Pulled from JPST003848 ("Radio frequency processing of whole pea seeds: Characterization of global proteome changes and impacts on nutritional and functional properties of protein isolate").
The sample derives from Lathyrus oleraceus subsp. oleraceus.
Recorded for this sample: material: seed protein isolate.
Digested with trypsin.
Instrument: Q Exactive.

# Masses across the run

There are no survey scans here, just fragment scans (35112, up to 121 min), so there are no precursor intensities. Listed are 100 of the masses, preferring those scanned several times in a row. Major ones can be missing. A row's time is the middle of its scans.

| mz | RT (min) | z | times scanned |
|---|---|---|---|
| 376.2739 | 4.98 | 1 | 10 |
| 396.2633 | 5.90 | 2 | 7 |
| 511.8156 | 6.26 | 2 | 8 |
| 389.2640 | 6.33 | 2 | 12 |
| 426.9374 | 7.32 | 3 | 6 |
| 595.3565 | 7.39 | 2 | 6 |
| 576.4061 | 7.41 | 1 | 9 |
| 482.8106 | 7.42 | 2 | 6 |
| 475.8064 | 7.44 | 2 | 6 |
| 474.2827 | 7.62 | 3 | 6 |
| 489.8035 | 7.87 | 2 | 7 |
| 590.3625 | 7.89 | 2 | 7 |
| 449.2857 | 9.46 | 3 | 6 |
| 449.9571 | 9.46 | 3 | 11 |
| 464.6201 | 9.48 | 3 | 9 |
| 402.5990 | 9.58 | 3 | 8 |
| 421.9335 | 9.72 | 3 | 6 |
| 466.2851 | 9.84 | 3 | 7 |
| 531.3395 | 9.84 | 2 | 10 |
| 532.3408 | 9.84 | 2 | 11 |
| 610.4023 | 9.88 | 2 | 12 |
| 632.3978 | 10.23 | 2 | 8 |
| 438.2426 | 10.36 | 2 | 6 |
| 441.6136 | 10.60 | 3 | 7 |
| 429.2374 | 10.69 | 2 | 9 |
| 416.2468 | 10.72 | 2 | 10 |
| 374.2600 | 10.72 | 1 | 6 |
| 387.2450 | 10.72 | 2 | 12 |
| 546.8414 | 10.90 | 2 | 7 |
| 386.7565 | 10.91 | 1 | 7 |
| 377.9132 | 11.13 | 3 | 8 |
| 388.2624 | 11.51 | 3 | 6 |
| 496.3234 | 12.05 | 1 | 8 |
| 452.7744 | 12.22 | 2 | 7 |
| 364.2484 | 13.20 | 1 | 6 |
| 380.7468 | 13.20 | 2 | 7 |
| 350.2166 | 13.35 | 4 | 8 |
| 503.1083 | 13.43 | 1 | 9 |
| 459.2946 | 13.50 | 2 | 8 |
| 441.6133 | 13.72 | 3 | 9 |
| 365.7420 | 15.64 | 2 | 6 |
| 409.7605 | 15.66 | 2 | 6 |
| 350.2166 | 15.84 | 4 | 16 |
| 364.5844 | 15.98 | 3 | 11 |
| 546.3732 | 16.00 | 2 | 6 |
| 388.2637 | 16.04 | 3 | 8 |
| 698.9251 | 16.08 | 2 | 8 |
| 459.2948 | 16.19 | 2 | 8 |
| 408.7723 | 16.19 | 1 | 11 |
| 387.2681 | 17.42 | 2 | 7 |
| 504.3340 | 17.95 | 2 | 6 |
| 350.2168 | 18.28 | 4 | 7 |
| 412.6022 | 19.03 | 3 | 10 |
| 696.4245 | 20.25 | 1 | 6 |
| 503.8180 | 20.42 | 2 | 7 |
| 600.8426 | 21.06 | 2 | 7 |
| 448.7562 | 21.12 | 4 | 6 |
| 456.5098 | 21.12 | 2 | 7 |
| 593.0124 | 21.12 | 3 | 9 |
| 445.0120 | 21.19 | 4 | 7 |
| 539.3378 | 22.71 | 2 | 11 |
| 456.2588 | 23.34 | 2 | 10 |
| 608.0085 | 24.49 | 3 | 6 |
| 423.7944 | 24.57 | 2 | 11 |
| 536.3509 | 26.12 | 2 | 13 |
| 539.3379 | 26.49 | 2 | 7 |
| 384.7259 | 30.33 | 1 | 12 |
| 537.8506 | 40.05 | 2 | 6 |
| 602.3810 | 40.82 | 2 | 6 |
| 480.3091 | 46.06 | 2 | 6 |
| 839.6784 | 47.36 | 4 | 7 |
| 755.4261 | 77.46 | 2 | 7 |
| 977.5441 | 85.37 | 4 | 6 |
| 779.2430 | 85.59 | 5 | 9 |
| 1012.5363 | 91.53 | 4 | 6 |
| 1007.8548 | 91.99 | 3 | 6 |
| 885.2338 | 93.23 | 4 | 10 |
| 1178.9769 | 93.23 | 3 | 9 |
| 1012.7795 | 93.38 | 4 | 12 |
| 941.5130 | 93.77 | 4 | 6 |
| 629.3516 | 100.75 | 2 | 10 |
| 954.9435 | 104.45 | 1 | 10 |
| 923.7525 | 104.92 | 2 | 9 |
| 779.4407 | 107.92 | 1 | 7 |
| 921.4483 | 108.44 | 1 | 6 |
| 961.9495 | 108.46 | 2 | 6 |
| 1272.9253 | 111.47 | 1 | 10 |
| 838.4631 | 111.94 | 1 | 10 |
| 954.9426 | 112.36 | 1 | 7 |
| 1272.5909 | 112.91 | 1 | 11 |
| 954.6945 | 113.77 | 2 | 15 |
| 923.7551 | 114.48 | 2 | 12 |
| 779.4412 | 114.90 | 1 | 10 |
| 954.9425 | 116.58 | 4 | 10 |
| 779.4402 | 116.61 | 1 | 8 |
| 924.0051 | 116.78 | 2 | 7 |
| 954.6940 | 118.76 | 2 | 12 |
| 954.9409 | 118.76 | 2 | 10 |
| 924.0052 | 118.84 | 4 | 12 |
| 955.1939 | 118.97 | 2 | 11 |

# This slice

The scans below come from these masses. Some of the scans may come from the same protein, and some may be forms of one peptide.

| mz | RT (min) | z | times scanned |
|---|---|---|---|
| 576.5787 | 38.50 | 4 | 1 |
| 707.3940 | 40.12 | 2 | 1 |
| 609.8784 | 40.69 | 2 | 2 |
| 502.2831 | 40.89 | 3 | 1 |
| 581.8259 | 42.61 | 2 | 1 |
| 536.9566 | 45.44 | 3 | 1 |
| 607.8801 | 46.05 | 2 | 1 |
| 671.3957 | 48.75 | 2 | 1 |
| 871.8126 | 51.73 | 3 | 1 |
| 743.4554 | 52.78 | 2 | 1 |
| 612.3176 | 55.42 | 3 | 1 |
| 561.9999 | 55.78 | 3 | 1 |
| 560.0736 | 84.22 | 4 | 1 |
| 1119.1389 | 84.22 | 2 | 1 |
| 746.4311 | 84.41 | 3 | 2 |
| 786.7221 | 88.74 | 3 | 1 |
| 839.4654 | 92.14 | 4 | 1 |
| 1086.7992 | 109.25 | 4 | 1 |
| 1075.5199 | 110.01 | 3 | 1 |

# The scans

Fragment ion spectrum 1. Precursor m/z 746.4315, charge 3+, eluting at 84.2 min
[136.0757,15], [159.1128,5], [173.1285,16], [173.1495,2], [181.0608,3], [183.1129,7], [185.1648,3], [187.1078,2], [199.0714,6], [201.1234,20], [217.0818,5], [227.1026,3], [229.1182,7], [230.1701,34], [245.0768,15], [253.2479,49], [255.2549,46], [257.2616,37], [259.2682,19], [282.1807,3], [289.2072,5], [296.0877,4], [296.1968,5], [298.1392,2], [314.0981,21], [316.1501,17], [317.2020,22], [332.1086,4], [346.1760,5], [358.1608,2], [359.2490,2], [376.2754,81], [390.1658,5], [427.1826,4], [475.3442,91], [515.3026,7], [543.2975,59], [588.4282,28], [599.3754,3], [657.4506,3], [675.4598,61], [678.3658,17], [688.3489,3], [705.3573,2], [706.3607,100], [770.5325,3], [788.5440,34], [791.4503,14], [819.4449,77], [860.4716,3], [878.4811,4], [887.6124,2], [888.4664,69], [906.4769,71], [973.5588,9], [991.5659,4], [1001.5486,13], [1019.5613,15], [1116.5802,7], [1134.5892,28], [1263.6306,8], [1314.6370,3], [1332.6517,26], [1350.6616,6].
First choice: (tmt)-SPEYLSLN(deam)ESVISLVK(tmt) (prob. 99%)
From: Protein DJ-1 D (KIW84_054138, A0A9D4WV12)
Assigned peaks: imm. Y = 136.08 | SV-CO internal = 159.11 | LS-CO internal = 173.13 | LS-H2O internal = 183.11 | SV internal = 187.11 | ES-H2O internal = 199.07 | LS internal = 201.12 | ES internal = 217.08 | PE internal = 227.10 | LN(deam) internal = 229.12 | intact tag = 230.17 | N(deam)E internal = 245.08 | a1 = 289.21 | SLN(deam)-H2O internal = 298.14 | N(deam)ES-H2O internal = 314.10 | SLN(deam) internal = 316.15 | b1 = 317.20 | N(deam)ES internal = 332.11 | LN(deam)E internal = 358.16 | y1-NH3 = 359.25 | y1 = 376.28 | PEY internal = 390.17 | y2 = 475.34 | a3 = 515.30 | b3 = 543.30 | y3 = 588.43 | y4-H2O = 657.45 | y4 = 675.46 | a4 = 678.37 | b4-H2O = 688.35 | b4 = 706.36 | y5-H2O = 770.53 | y5 = 788.54 | a5 = 791.45 | b5 = 819.44 | a6 = 878.48 | y6 = 887.61 | b6-H2O = 888.47 | b6 = 906.48 | a7 = 991.57 | b7-H2O = 1001.55 | b7 = 1019.56 | b8-H2O = 1116.58 | b8 = 1134.59 | b9 = 1263.63 | b10-H2O = 1332.65 | b10 = 1350.66

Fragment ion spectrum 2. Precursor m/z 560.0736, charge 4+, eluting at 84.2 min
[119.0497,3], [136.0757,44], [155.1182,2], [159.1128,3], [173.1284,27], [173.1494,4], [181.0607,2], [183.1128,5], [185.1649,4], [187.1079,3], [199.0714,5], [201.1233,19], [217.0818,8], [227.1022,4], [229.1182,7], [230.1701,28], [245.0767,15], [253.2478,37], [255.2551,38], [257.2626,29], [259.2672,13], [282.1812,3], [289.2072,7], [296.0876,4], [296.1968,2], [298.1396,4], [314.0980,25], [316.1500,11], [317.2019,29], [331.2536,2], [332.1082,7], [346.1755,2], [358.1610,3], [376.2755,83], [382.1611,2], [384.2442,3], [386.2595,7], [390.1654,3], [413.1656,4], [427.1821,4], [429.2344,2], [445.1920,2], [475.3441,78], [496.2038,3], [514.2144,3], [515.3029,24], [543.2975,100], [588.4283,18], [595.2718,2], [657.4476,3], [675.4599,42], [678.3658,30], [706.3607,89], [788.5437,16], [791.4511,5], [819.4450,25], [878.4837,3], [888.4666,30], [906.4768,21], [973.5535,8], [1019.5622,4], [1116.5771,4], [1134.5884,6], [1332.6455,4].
The same neutral mass as scan 1, in a different charge state and at about the same time. Shared peaks include scan 1's b6, b7, b8, y1, y2, y3, y4 and y5.
First choice: (tmt)-SPEYLSLN(deam)ESVISLVK(tmt) (prob. 90%)
From: Protein DJ-1 D (KIW84_054138, A0A9D4WV12)
Assigned peaks: imm. Y = 136.08 | SV-CO internal = 159.11 | LS-CO internal = 173.13 | LS-H2O internal = 183.11 | SV internal = 187.11 | ES-H2O internal = 199.07 | LS internal = 201.12 | ES internal = 217.08 | PE internal = 227.10 | LN(deam) internal = 229.12 | intact tag = 230.17 | N(deam)E internal = 245.08 | a1 = 289.21 | SLN(deam)-H2O internal = 298.14 | N(deam)ES-H2O internal = 314.10 | SLN(deam) internal = 316.15 | b1 = 317.20 | N(deam)ES internal = 332.11 | LN(deam)E internal = 358.16 | y1 = 376.28 | a2 = 386.26 | PEY internal = 390.17 | LSLN(deam) internal = 429.23 | SLN(deam)E internal = 445.19 | y2 = 475.34 | a3 = 515.30 | b3 = 543.30 | y3 = 588.43 | y4-H2O = 657.45 | y4 = 675.46 | a4 = 678.37 | b4 = 706.36 | y5 = 788.54 | a5 = 791.45 | b5 = 819.45 | a6 = 878.48 | b6-H2O = 888.47 | b6 = 906.48 | b7 = 1019.56 | b8-H2O = 1116.58 | b8 = 1134.59 | b10-H2O = 1332.65

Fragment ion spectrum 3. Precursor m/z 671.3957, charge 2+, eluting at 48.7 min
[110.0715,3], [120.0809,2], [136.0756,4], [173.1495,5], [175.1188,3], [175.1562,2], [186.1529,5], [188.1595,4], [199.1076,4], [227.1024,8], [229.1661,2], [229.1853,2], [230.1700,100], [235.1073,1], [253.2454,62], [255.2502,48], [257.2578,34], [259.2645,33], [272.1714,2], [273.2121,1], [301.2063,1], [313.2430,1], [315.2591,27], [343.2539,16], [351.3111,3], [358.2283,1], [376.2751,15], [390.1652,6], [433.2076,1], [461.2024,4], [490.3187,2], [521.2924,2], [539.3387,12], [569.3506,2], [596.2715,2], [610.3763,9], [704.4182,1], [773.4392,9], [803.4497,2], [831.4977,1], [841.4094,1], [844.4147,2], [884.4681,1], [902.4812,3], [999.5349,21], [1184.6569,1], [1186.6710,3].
First choice: (tmt)-IPEYAYK(tmt) (prob. 99%)
From: Citrate synthase (KIW84_013593, A0A9D5GYC5)
Assigned peaks: imm. Y = 136.08 | intact tag = 230.17 | a1 = 315.26 | b1 = 343.25 | y1 = 376.28 | PEY internal = 390.17 | PEYA internal = 461.20 | y2 = 539.34 | b3 = 569.35 | y3 = 610.38 | y4 = 773.44 | b5 = 803.45 | y5-H2O = 884.47 | y5 = 902.48 | y6 = 999.53

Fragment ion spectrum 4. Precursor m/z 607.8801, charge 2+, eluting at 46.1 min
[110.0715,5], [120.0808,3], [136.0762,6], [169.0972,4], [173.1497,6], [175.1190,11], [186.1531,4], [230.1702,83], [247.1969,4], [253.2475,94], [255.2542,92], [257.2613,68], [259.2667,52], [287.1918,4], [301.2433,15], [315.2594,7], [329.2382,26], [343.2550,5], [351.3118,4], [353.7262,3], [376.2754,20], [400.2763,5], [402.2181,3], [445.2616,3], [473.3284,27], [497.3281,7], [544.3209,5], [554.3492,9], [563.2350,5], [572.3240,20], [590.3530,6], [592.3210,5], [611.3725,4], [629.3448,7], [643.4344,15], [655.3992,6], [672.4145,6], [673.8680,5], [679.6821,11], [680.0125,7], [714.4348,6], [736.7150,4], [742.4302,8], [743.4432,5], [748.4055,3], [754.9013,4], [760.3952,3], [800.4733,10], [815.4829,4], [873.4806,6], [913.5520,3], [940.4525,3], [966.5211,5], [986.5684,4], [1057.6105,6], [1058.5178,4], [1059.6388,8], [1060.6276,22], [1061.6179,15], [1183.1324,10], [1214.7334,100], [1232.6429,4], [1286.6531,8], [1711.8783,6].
First choice: (tmt)-GLGDGLPK(tmt) (prob. 90%)
From: Mitochondrial phosphate carrier protein 3 (KIW84_033143, A0A9D5AZK3)
Assigned peaks: intact tag = 230.17 | b1 = 287.19 | y1 = 376.28 | b2 = 400.28 | y2 = 473.33 | b4 = 572.32 | b5 = 629.34 | y4 = 643.43 | a6 = 714.43 | b6 = 742.43 | y6 = 815.48

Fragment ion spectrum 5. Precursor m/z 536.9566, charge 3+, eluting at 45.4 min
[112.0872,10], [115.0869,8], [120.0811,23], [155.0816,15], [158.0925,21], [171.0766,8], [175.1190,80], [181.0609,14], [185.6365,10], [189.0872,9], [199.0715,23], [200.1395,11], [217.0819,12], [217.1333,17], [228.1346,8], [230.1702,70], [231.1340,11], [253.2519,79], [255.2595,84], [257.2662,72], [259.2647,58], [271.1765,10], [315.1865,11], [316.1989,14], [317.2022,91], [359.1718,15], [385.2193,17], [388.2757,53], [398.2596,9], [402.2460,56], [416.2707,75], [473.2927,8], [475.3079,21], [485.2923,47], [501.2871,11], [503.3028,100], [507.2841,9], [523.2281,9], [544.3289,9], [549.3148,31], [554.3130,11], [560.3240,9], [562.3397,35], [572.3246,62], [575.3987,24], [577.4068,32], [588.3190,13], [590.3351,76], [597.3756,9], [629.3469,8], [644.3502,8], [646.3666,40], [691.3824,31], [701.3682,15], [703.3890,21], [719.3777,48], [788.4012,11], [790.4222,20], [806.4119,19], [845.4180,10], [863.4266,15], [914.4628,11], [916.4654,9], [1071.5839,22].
First choice: unidentified

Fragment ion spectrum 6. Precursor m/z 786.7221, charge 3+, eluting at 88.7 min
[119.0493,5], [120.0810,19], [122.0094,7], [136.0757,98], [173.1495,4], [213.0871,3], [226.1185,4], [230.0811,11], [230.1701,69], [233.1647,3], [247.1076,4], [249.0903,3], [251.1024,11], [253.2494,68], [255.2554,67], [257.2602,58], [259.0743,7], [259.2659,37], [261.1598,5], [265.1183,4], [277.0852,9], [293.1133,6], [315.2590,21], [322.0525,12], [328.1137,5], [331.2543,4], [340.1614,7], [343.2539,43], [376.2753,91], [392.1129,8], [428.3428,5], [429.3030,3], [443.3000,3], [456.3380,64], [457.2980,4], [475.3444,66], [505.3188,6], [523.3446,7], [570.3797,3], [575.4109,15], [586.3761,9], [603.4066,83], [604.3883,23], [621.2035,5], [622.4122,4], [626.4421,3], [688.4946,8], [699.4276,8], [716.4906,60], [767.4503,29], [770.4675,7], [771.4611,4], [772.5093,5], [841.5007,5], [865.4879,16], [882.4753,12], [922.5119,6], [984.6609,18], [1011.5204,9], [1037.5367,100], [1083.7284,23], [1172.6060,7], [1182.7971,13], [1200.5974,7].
First choice: [+229.1629]-ILFIC[+45.9877]GDYM[+15.9949]EDYEVK[+229.1629] (prob. 90%)
From: Protein DJ-1 D (KIW84_054138, A0A9D4WV12)
Assigned peaks: imm. F = 120.08 | imm. Y = 136.08 | intact tag = 230.17 | LF-CO internal = 233.16 | M[+15.9949]E-CO internal = 249.09 | M[+15.9949]E-H2O internal = 259.07 | LF internal = 261.16 | YE-CO internal = 265.12 | M[+15.9949]E internal = 277.09 | YE internal = 293.11 | a1 = 315.26 | C[+45.9877]GD internal = 322.05 | b1 = 343.25 | y1 = 376.28 | M[+15.9949]ED internal = 392.11 | a2 = 428.34 | b2 = 456.34 | y2 = 475.34 | a3 = 575.41 | y3-H2O = 586.38 | b3 = 603.41 | y3 = 604.39 | a4 = 688.49 | b4 = 716.49 | y4 = 767.45 | b5 = 865.49 | y5 = 882.48 | b6 = 922.51 | y6 = 1011.52 | b7 = 1037.54 | a8 = 1172.61 | b8 = 1200.60

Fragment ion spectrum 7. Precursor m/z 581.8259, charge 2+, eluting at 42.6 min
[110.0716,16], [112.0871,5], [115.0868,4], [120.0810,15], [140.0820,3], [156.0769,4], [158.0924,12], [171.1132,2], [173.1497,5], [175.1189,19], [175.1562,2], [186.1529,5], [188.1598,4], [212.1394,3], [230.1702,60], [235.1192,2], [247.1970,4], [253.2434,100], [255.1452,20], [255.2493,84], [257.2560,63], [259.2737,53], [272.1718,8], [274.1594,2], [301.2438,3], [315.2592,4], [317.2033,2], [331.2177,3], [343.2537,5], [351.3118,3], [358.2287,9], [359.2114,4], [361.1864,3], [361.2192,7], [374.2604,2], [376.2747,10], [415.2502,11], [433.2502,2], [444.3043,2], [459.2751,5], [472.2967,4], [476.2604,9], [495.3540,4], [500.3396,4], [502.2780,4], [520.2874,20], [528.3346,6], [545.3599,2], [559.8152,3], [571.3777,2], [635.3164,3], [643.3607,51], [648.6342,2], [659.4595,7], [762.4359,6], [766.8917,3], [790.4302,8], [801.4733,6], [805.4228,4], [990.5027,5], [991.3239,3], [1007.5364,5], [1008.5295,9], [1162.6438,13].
First choice: (tmt)-QGLDFTPR (prob. 99%)
From: Sucrose synthase 2 (SUS2, O24301)
Assigned peaks: imm. R-NH3 = 112.09 | imm. F = 120.08 | y1-NH3 = 158.09 | y1 = 175.12 | intact tag = 230.17 | y2-NH3 = 255.15 | y2 = 272.17 | b1 = 358.23 | b2 = 415.25 | a3 = 500.34 | y4-H2O = 502.28 | y4 = 520.29 | b3 = 528.33 | y5 = 635.32 | b4 = 643.36 | a5 = 762.44 | b5 = 790.43 | y7 = 805.42 | precursor = 1162.64

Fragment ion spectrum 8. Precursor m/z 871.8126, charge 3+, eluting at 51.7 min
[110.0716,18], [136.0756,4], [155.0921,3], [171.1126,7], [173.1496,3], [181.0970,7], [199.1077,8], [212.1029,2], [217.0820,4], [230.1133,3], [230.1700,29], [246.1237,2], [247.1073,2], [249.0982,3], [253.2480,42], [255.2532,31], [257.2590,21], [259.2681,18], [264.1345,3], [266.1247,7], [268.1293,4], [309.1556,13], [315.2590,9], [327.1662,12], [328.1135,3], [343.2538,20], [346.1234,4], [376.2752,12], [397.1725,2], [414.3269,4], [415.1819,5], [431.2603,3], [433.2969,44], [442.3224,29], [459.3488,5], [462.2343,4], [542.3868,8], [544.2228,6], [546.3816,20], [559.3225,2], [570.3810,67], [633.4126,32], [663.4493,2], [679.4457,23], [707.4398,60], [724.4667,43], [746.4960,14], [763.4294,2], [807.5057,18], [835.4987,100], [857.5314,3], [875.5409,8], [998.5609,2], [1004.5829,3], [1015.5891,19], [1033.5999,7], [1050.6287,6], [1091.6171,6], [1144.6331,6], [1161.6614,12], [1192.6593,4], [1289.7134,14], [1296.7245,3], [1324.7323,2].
First choice: (tmt)-LVQHQPTQYPTSEELSIGK(tmt) (prob. 99%)
From: small monomeric GTPase (KIW84_030634, A0A9D4XNF1)
Assigned peaks: imm. H = 110.07 | imm. Y = 136.08 | IG internal = 171.11 | PT-H2O internal = 181.10 | PT internal = 199.11 | TQ-H2O internal = 212.10 | SE internal = 217.08 | TQ internal = 230.11 | intact tag = 230.17 | QH internal = 266.12 | QPT-H2O internal = 309.16 | a1 = 315.26 | QPT internal = 327.17 | SEE-H2O internal = 328.11 | b1 = 343.25 | SEE internal = 346.12 | y1 = 376.28 | a2 = 414.33 | PTSE internal = 415.18 | y2 = 433.30 | b2 = 442.32 | a3 = 542.39 | PTSEE internal = 544.22 | y3 = 546.38 | b3 = 570.38 | y4 = 633.41 | a4 = 679.45 | b4 = 707.44 | y5 = 746.50 | a5 = 807.51 | b5 = 835.50 | y6-H2O = 857.53 | y6 = 875.54 | y7 = 1004.58 | b7-H2O = 1015.59 | b7 = 1033.60 | y8 = 1091.62 | b8-NH3 = 1144.63 | b8 = 1161.66 | y9 = 1192.66 | y10 = 1289.71 | a9 = 1296.72 | b9 = 1324.73

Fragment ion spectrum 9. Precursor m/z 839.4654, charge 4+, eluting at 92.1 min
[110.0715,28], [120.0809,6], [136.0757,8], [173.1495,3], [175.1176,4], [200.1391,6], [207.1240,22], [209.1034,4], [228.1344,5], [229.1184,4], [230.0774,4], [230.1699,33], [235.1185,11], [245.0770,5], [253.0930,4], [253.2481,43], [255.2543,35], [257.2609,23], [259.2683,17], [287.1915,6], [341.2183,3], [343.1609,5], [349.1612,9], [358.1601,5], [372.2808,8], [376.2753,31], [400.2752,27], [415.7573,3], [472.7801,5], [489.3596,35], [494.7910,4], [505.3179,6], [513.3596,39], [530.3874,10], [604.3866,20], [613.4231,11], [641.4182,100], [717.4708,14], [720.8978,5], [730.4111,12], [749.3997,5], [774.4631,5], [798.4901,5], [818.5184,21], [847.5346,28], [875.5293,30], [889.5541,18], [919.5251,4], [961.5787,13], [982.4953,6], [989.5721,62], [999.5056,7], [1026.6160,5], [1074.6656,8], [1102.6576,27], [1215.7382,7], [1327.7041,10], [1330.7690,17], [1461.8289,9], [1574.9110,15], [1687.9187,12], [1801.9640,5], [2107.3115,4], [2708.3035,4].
First choice: (tmt)-GILQPHNLIDELDNILGEDHATLDLK(tmt) (prob. 99%)
From: Sucrose synthase 2 (SUS2, O24301)
Assigned peaks: imm. H = 110.07 | NL-CO internal = 200.14 | PH-CO internal = 207.12 | HA internal = 209.10 | NL internal = 228.13 | ID internal = 229.12 | DN internal = 230.08 | intact tag = 230.17 | PH internal = 235.12 | DE internal = 245.08 | DH internal = 253.09 | b1 = 287.19 | NLI internal = 341.22 | LDN internal = 343.16 | PHN internal = 349.16 | IDE internal = 358.16 | a2 = 372.28 | y1 = 376.28 | b2 = 400.28 | y2 = 489.36 | b3 = 513.36 | y3 = 604.39 | a4 = 613.42 | b4 = 641.42 | y4 = 717.47 | y11^2 = 720.90 | b11^2 = 730.41 | y5 = 818.52 | a6 = 847.53 | b6 = 875.53 | y6 = 889.55 | a7 = 961.58 | b7 = 989.57 | y7 = 1026.62 | a8 = 1074.67 | b8 = 1102.66 | b9 = 1215.74 | y10 = 1327.70 | b10 = 1330.77 | b13 = 1687.92 | b14 = 1801.96

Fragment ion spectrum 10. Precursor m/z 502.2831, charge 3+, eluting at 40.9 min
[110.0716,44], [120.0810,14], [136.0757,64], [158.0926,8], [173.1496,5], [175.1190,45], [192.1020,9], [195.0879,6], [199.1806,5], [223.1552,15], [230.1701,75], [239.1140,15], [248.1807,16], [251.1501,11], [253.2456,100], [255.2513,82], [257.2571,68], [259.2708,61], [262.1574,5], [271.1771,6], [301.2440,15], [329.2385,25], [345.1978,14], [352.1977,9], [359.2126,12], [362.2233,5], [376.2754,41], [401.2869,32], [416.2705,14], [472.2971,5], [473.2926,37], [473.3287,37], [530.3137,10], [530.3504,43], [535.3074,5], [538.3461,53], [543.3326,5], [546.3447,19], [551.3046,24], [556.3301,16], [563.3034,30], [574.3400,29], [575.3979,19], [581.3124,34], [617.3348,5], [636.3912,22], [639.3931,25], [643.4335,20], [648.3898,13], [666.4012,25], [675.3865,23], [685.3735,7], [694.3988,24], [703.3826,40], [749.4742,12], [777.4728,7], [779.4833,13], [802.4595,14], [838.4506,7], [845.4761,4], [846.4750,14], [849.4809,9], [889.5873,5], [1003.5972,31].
First choice: (tmt)-VSGTEYTHILR (prob. 99%)
From: Sucrose synthase 2 (SUS2, O24301)
Assigned peaks: imm. H = 110.07 | imm. Y = 136.08 | y1-NH3 = 158.09 | y1 = 175.12 | intact tag = 230.17 | y2-NH3 = 271.18 | a1 = 301.24 | b1 = 329.24 | THI internal = 352.20 | y3 = 401.29 | b2 = 416.27 | b3 = 473.29 | y4 = 538.35 | a4 = 546.34 | b4-H2O = 556.33 | b4 = 574.34 | y5 = 639.39 | a5 = 675.39 | b5-H2O = 685.37 | b5 = 703.38 | y6 = 802.46

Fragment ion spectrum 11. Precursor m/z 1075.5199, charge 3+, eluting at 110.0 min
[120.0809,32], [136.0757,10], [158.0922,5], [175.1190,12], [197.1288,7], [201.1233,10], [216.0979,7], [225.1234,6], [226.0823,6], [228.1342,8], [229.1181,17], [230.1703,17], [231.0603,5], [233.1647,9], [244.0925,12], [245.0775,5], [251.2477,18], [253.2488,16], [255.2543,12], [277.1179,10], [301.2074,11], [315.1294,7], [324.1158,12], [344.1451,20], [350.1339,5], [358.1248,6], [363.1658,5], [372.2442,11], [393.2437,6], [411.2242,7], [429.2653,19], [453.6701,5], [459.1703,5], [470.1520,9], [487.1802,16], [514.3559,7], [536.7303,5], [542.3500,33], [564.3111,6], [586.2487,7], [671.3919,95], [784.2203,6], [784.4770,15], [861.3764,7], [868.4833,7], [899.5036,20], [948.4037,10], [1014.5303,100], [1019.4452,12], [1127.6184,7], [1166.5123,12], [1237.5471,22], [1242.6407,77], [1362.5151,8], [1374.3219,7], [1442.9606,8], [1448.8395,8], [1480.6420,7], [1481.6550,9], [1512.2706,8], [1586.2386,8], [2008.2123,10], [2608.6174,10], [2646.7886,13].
First choice: [+229.1629]-AAGLELDDIDLFEINEAFASQFVYC[+45.9877]R (prob. 90%)
From: acetyl-CoA C-acyltransferase (KIW84_061310, A0A9D4W455)
Assigned peaks: imm. F = 120.08 | imm. Y = 136.08 | y1-NH3 = 158.09 | y1 = 175.12 | LD-CO internal = 201.12 | SQ internal = 216.10 | IN internal = 228.13 | LD internal = 229.12 | intact tag = 230.17 | DD internal = 231.06 | y3^2 = 244.09 | FE internal = 277.12 | b1 = 301.21 | NEA internal = 315.13 | y2 = 324.12 | LDD internal = 344.15 | SQF internal = 363.17 | b2 = 372.24 | b3 = 429.27 | DDID internal = 459.17 | y3-NH3 = 470.15 | y3 = 487.18 | a4 = 514.36 | b4 = 542.35 | y4 = 586.25 | b5 = 671.39 | b6 = 784.48 | y6 = 861.38 | b7 = 899.50 | y7 = 948.40 | b8 = 1014.53 | y8 = 1019.45 | b9 = 1127.62 | y9 = 1166.51 | y10 = 1237.55 | b10 = 1242.64 | y12 = 1480.64 | y12 13C = 1481.66

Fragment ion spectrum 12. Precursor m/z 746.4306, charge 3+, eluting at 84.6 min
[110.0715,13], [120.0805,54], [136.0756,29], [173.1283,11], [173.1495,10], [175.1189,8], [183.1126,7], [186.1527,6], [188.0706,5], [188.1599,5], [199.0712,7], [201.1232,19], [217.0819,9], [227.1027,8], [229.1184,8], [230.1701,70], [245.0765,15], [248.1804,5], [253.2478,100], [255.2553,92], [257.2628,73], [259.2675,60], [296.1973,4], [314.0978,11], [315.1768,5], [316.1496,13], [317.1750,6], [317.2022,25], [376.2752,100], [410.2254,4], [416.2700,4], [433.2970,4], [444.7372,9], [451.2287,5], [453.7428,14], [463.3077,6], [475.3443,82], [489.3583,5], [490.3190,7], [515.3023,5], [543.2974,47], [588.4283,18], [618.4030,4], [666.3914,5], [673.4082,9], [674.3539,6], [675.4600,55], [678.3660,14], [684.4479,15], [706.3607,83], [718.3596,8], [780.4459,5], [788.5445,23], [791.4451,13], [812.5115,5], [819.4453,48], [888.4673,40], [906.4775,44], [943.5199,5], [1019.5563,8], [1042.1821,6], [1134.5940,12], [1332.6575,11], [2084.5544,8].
The same precursor as scan 1 and at about the same time. Shared peaks include scan 1's b6, b7, b8, y1, y2, y3, y4 and y5.
First choice: (tmt)-SPEYLSLN(deam)ESVISLVK(tmt) (prob. 85%)
From: Protein DJ-1 D (KIW84_054138, A0A9D4WV12)
Assigned peaks: imm. Y = 136.08 | LS-CO internal = 173.13 | LS-H2O internal = 183.11 | ES-H2O internal = 199.07 | LS internal = 201.12 | ES internal = 217.08 | PE internal = 227.10 | LN(deam) internal = 229.12 | intact tag = 230.17 | N(deam)E internal = 245.08 | SLN(deam) internal = 316.15 | b1 = 317.20 | y1 = 376.28 | y2 = 475.34 | a3 = 515.30 | b3 = 543.30 | y3 = 588.43 | y4 = 675.46 | a4 = 678.37 | b4 = 706.36 | y5 = 788.54 | a5 = 791.45 | b5 = 819.45 | b6-H2O = 888.47 | b6 = 906.48 | b7 = 1019.56 | b8 = 1134.59 | b10-H2O = 1332.66

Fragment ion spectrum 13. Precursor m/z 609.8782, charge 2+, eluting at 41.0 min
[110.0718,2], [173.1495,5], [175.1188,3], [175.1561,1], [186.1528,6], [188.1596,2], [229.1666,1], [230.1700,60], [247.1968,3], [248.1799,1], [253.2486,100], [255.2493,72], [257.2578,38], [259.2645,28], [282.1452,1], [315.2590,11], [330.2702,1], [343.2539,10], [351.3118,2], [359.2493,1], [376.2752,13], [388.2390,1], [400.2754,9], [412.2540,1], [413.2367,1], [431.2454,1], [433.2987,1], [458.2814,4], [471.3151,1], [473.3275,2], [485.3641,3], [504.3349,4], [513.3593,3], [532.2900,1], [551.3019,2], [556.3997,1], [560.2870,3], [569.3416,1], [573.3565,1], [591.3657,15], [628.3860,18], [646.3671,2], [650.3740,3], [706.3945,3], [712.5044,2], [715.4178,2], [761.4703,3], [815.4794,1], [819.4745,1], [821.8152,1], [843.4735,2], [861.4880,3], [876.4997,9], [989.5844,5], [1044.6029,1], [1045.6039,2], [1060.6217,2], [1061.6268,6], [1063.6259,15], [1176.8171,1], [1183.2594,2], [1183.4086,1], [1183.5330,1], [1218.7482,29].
First choice: (tmt)-LGLDSQK(tmt) (prob. 99%)
From: acetyl-CoA C-acyltransferase (KIW84_061310, A0A9D4W455)
Assigned peaks: intact tag = 230.17 | a1 = 315.26 | b1 = 343.25 | y1-NH3 = 359.25 | y1 = 376.28 | b2 = 400.28 | a3 = 485.36 | y2 = 504.33 | b3 = 513.36 | y3-H2O = 573.36 | y3 = 591.37 | b4 = 628.39 | y4 = 706.39 | b5 = 715.42 | a6 = 815.48 | y5 = 819.47 | b6 = 843.47 | y6 = 876.50 | precursor = 1218.75

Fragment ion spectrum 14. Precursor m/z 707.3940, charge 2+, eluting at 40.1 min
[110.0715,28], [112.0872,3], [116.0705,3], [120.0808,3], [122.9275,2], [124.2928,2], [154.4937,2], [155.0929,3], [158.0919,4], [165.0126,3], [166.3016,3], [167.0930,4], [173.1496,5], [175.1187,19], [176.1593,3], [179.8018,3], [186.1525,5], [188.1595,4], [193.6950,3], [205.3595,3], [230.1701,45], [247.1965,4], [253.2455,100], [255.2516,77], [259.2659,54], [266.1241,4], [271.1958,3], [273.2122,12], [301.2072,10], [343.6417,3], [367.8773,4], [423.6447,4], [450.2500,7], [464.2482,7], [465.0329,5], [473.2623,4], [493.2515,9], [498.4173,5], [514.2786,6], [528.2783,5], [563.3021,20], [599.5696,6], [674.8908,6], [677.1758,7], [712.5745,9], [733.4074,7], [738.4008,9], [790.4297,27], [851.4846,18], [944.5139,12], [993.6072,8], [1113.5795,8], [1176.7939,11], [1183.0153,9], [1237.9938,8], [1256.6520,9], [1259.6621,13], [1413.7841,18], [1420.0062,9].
First choice: (tmt)-AFDLGGHQIAR (prob. 99%)
From: small monomeric GTPase (KIW84_030634, A0A9D4XNF1)
Assigned peaks: imm. H = 110.07 | imm. R-NH3 = 112.09 | imm. F = 120.08 | y1-NH3 = 158.09 | y1 = 175.12 | intact tag = 230.17 | a1 = 273.21 | b1 = 301.21 | b7^2 = 464.25 | b8^2 = 528.28 | b3 = 563.30 | b5 = 733.41 | y7 = 738.40 | b6 = 790.43 | y8 = 851.48 | y10 = 1113.58 | precursor = 1413.78

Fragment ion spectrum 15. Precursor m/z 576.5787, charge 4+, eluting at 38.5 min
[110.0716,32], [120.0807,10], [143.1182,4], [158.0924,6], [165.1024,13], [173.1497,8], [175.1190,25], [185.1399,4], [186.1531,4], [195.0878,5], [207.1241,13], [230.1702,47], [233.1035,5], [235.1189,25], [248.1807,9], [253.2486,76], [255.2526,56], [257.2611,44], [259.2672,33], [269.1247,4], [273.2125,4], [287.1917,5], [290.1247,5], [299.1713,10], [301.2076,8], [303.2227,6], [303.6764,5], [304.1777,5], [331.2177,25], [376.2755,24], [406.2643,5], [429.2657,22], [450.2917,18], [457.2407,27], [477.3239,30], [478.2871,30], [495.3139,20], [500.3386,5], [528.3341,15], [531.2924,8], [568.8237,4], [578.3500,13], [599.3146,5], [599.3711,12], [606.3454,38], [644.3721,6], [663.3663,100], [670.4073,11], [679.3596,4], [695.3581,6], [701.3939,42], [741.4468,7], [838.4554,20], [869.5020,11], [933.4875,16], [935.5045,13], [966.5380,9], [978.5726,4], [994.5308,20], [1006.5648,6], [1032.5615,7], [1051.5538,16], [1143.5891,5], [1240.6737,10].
First choice: (tmt)-AQVAAAAGHPHIASDSLTK(tmt) (prob. 99%)
From: Signal recognition particle subunit SRP72 (KIW84_072006, A0A9D4VM97)
Assigned peaks: imm. H = 110.07 | intact tag = 230.17 | a1 = 273.21 | y3-NH3^2 = 287.19 | b1 = 301.21 | y1 = 376.28 | b2 = 429.27 | y2 = 477.32 | a3 = 500.34 | b3 = 528.33 | b4 = 599.37 | b5 = 670.41 | b6 = 741.45 | b8 = 869.50 | a9 = 978.57 | b9 = 1006.56 | b11 = 1240.67

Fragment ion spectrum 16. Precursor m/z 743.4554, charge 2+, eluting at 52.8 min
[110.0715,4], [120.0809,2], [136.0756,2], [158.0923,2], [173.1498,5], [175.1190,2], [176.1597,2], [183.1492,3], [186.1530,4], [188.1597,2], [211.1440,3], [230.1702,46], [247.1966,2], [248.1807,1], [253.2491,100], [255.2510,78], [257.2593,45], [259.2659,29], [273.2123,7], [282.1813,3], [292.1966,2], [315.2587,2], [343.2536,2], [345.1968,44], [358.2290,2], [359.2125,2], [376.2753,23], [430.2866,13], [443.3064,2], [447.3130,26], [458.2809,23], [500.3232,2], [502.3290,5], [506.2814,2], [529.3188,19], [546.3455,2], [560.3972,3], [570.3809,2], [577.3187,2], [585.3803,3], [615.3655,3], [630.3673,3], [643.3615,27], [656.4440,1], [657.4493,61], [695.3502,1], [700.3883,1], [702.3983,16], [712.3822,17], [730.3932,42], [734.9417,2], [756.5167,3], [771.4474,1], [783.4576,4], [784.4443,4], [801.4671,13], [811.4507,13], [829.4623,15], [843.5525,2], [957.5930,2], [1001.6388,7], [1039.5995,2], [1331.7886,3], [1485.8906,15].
First choice: (tmt)-DLANSVPIAK(tmt) (prob. 99%)
From: Sucrose synthase 2 (SUS2, O24301)
Assigned peaks: PI-CO internal = 183.15 | PI internal = 211.14 | intact tag = 230.17 | PIA internal = 282.18 | b1 = 345.20 | y1 = 376.28 | a2 = 430.29 | y2 = 447.31 | b2 = 458.28 | b3 = 529.32 | y3 = 560.40 | a4 = 615.37 | b4 = 643.36 | y4 = 657.45 | a5 = 702.40 | b5-H2O = 712.38 | b5 = 730.39 | precursor-NH3^2 = 734.94 | y5 = 756.52 | a6 = 801.47 | b6-H2O = 811.45 | b6 = 829.46 | y6 = 843.55 | y7 = 957.59 | b8 = 1039.60

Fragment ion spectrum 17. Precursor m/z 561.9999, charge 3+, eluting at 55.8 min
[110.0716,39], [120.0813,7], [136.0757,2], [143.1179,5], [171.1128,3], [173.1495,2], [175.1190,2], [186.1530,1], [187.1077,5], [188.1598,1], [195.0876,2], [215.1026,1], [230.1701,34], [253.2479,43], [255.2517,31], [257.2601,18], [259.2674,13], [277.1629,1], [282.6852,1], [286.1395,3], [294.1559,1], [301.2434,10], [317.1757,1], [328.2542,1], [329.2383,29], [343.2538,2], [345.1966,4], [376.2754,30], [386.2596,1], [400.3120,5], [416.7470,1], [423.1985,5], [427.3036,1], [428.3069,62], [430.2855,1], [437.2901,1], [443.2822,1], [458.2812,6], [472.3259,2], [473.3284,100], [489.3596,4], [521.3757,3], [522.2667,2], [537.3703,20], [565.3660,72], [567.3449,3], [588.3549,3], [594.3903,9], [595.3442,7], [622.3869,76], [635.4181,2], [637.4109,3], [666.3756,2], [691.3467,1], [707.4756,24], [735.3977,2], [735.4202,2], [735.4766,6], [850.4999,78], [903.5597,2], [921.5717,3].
First choice: (tmt)-VVHGIDVFDPK(tmt) (prob. 99%)
From: Sucrose synthase 2 (SUS2, O24301)
Assigned peaks: imm. H = 110.07 | imm. F = 120.08 | GI-CO internal = 143.12 | GI internal = 171.11 | DV-CO internal = 187.11 | HG internal = 195.09 | DV internal = 215.10 | intact tag = 230.17 | GID internal = 286.14 | VHG internal = 294.16 | a1 = 301.24 | b1 = 329.24 | y1 = 376.28 | a2 = 400.31 | b6-H2O^2 = 416.75 | HGID internal = 423.20 | b2 = 428.31 | y2 = 473.33 | a3 = 537.37 | b3 = 565.37 | y3 = 588.35 | a4 = 594.39 | b4 = 622.39 | a5 = 707.48 | y4 = 735.42 | b5 = 735.48 | b6 = 850.50

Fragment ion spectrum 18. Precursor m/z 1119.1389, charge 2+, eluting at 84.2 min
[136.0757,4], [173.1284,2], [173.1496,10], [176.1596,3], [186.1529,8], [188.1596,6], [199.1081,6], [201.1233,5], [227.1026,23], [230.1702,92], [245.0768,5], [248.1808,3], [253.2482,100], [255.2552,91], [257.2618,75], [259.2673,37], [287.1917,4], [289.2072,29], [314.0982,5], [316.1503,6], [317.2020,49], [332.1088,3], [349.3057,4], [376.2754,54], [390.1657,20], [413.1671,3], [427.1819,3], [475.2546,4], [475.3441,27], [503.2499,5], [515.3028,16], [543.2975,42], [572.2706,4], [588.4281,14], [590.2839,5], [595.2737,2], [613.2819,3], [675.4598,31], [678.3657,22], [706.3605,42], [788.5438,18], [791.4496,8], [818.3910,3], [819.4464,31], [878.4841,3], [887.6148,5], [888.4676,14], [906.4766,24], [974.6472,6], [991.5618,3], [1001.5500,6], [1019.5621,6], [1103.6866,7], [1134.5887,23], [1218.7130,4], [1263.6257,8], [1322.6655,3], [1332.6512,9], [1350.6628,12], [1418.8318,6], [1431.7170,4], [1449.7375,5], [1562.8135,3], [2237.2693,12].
The same neutral mass as scan 2, at another charge and at about the same time. The peaks in common include that scan's b6, b7, b8, y1, y2, y3, y4 and y5.
First choice: (tmt)-SPEYLSLN(deam)ESVISLVK(tmt) (prob. 99%)
From: Protein DJ-1 D (KIW84_054138, A0A9D4WV12)
Assigned peaks: imm. Y = 136.08 | LS-CO internal = 173.13 | PE-CO internal = 199.11 | LS internal = 201.12 | PE internal = 227.10 | intact tag = 230.17 | N(deam)E internal = 245.08 | a1 = 289.21 | N(deam)ES-H2O internal = 314.10 | SLN(deam) internal = 316.15 | b1 = 317.20 | N(deam)ES internal = 332.11 | y1 = 376.28 | PEY internal = 390.17 | y2 = 475.34 | PEYL internal = 503.25 | a3 = 515.30 | b3 = 543.30 | y3 = 588.43 | PEYLS internal = 590.28 | y4 = 675.46 | a4 = 678.37 | b4 = 706.36 | y5 = 788.54 | a5 = 791.45 | b5 = 819.45 | a6 = 878.48 | y6 = 887.61 | b6-H2O = 888.47 | b6 = 906.48 | y7 = 974.65 | a7 = 991.56 | b7-H2O = 1001.55 | b7 = 1019.56 | y8 = 1103.69 | b8 = 1134.59 | y9 = 1218.71 | b9 = 1263.63 | a10 = 1322.67 | b10-H2O = 1332.65 | b10 = 1350.66 | y11 = 1418.83 | b11-H2O = 1431.72 | b11 = 1449.74 | b12 = 1562.81 | precursor = 2237.27

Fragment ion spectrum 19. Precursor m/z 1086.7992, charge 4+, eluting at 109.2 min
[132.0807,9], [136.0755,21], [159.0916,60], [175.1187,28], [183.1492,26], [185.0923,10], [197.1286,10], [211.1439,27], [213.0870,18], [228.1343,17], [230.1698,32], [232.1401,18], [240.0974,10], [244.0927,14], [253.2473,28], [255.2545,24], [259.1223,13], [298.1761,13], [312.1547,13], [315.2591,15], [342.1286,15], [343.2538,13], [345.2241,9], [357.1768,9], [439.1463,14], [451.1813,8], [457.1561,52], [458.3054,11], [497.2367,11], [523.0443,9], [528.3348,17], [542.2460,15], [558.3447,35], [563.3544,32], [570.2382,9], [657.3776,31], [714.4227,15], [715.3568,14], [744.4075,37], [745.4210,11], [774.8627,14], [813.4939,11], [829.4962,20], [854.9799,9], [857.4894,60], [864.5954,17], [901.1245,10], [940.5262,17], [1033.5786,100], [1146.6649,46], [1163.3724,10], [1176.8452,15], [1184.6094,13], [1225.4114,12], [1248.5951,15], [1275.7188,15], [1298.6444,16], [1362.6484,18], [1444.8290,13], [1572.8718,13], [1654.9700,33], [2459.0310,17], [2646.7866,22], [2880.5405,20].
First choice: (tmt)-IGQESLM(ox)EDNWPDEDIENELSPIAVQLGYVQQLLGR (prob. 90%)
From: Signal recognition particle subunit SRP72 (KIW84_072006, A0A9D4VM97)
Assigned peaks: imm. Y = 136.08 | imm. W = 159.09 | y1 = 175.12 | PI-CO internal = 183.15 | SP internal = 185.09 | PI internal = 211.14 | PD internal = 213.09 | VQ internal = 228.13 | intact tag = 230.17 | y2 = 232.14 | EN internal = 244.09 | LSP internal = 298.18 | a1 = 315.26 | PDE internal = 342.13 | b1 = 343.25 | y3 = 345.22 | IEN internal = 357.18 | PDED internal = 457.16 | y4 = 458.31 | b3 = 528.33 | PDEDI internal = 570.24 | b4 = 657.38 | y6 = 714.42 | b5 = 744.41 | y7 = 813.49 | a6 = 829.50 | b6 = 857.49 | b7-CH4SO = 940.53 | y9 = 1033.58 | y10 = 1146.66 | b9 = 1248.60 | b10-CH4SO = 1298.64 | b10 = 1362.65 | y13 = 1444.83 | y15 = 1654.97

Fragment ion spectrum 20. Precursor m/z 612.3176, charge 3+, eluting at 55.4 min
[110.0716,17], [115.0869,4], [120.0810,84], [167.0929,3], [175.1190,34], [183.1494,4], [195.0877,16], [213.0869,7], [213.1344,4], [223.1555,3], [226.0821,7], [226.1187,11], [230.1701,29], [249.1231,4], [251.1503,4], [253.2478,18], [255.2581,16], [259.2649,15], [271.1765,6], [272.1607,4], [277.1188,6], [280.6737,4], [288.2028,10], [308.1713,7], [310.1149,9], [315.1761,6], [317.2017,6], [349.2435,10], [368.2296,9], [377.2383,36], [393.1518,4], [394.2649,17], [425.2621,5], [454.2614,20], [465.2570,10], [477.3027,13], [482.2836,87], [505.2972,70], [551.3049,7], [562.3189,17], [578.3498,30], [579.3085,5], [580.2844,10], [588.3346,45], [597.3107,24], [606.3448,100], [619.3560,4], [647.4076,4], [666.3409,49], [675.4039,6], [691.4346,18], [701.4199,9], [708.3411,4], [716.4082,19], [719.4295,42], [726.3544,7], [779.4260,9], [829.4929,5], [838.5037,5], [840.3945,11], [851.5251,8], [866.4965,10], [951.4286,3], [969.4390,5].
First choice: no reliable match

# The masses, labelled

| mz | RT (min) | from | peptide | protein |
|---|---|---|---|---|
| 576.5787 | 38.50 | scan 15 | (tmt)-AQVAAAAGHPHIASDSLTK(tmt) | Signal recognition particle subunit SRP72 (A0A9D4VM97) |
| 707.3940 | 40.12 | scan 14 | (tmt)-AFDLGGHQIAR | small monomeric GTPase (A0A9D4XNF1) |
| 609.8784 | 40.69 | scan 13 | (tmt)-LGLDSQK(tmt) | acetyl-CoA C-acyltransferase (A0A9D4W455) |
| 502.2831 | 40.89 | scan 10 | (tmt)-VSGTEYTHILR | SUS2 |
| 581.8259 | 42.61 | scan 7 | (tmt)-QGLDFTPR | SUS2 |
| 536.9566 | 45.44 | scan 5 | unassigned | - |
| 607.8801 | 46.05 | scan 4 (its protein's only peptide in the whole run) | (tmt)-GLGDGLPK(tmt) | Mitochondrial phosphate carrier protein 3 (A0A9D5AZK3) (rests on one peptide) |
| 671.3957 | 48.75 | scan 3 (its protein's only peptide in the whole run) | (tmt)-IPEYAYK(tmt) | Citrate synthase (A0A9D5GYC5) (rests on one peptide) |
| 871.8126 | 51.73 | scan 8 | (tmt)-LVQHQPTQYPTSEELSIGK(tmt) | small monomeric GTPase (A0A9D4XNF1) |
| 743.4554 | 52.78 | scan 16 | (tmt)-DLANSVPIAK(tmt) | SUS2 |
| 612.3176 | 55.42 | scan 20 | unassigned | - |
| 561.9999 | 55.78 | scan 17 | (tmt)-VVHGIDVFDPK(tmt) | SUS2 |
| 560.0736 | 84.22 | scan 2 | (tmt)-SPEYLSLN(deam)ESVISLVK(tmt) | Protein DJ-1 D (A0A9D4WV12) |
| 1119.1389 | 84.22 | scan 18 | (tmt)-SPEYLSLN(deam)ESVISLVK(tmt) | Protein DJ-1 D (A0A9D4WV12) |
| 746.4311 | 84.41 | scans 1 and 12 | (tmt)-SPEYLSLN(deam)ESVISLVK(tmt) | Protein DJ-1 D (A0A9D4WV12) |
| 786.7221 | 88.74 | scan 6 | [+229.1629]-ILFIC[+45.9877]GDYM[+15.9949]EDYEVK[+229.1629] | Protein DJ-1 D (A0A9D4WV12) |
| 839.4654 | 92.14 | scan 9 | (tmt)-GILQPHNLIDELDNILGEDHATLDLK(tmt) | SUS2 |
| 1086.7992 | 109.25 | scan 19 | (tmt)-IGQESLM(ox)EDNWPDEDIENELSPIAVQLGYVQQLLGR | Signal recognition particle subunit SRP72 (A0A9D4VM97) |
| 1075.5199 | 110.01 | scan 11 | [+229.1629]-AAGLELDDIDLFEINEAFASQFVYC[+45.9877]R | acetyl-CoA C-acyltransferase (A0A9D4W455) |

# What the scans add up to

- Scans 1, 2, 6, 12 and 18: 2 peptides of Protein DJ-1 D (KIW84_054138, A0A9D4WV12). These scans cover residues 199-213 and 284-299 of its 387 residues.
- Scans 7, 9, 10, 16 and 17: 5 peptides of Sucrose synthase 2 (SUS2, O24301). These scans cover residues 41-66, 327-334, 357-367, 511-521 and 799-808 of its 809 residues.
- Scans 8 and 14: 2 peptides of small monomeric GTPase (KIW84_030634, A0A9D4XNF1). These scans cover residues 45-63 and 68-78 of its 193 residues.
- Scans 11 and 13: 2 peptides of acetyl-CoA C-acyltransferase (KIW84_061310, A0A9D4W455). These scans cover residues 350-375 and 378-384 of its 464 residues.
- Scans 15 and 19: 2 peptides of Signal recognition particle subunit SRP72 (KIW84_072006, A0A9D4VM97). These scans cover residues 208-243 and 391-409 of its 669 residues.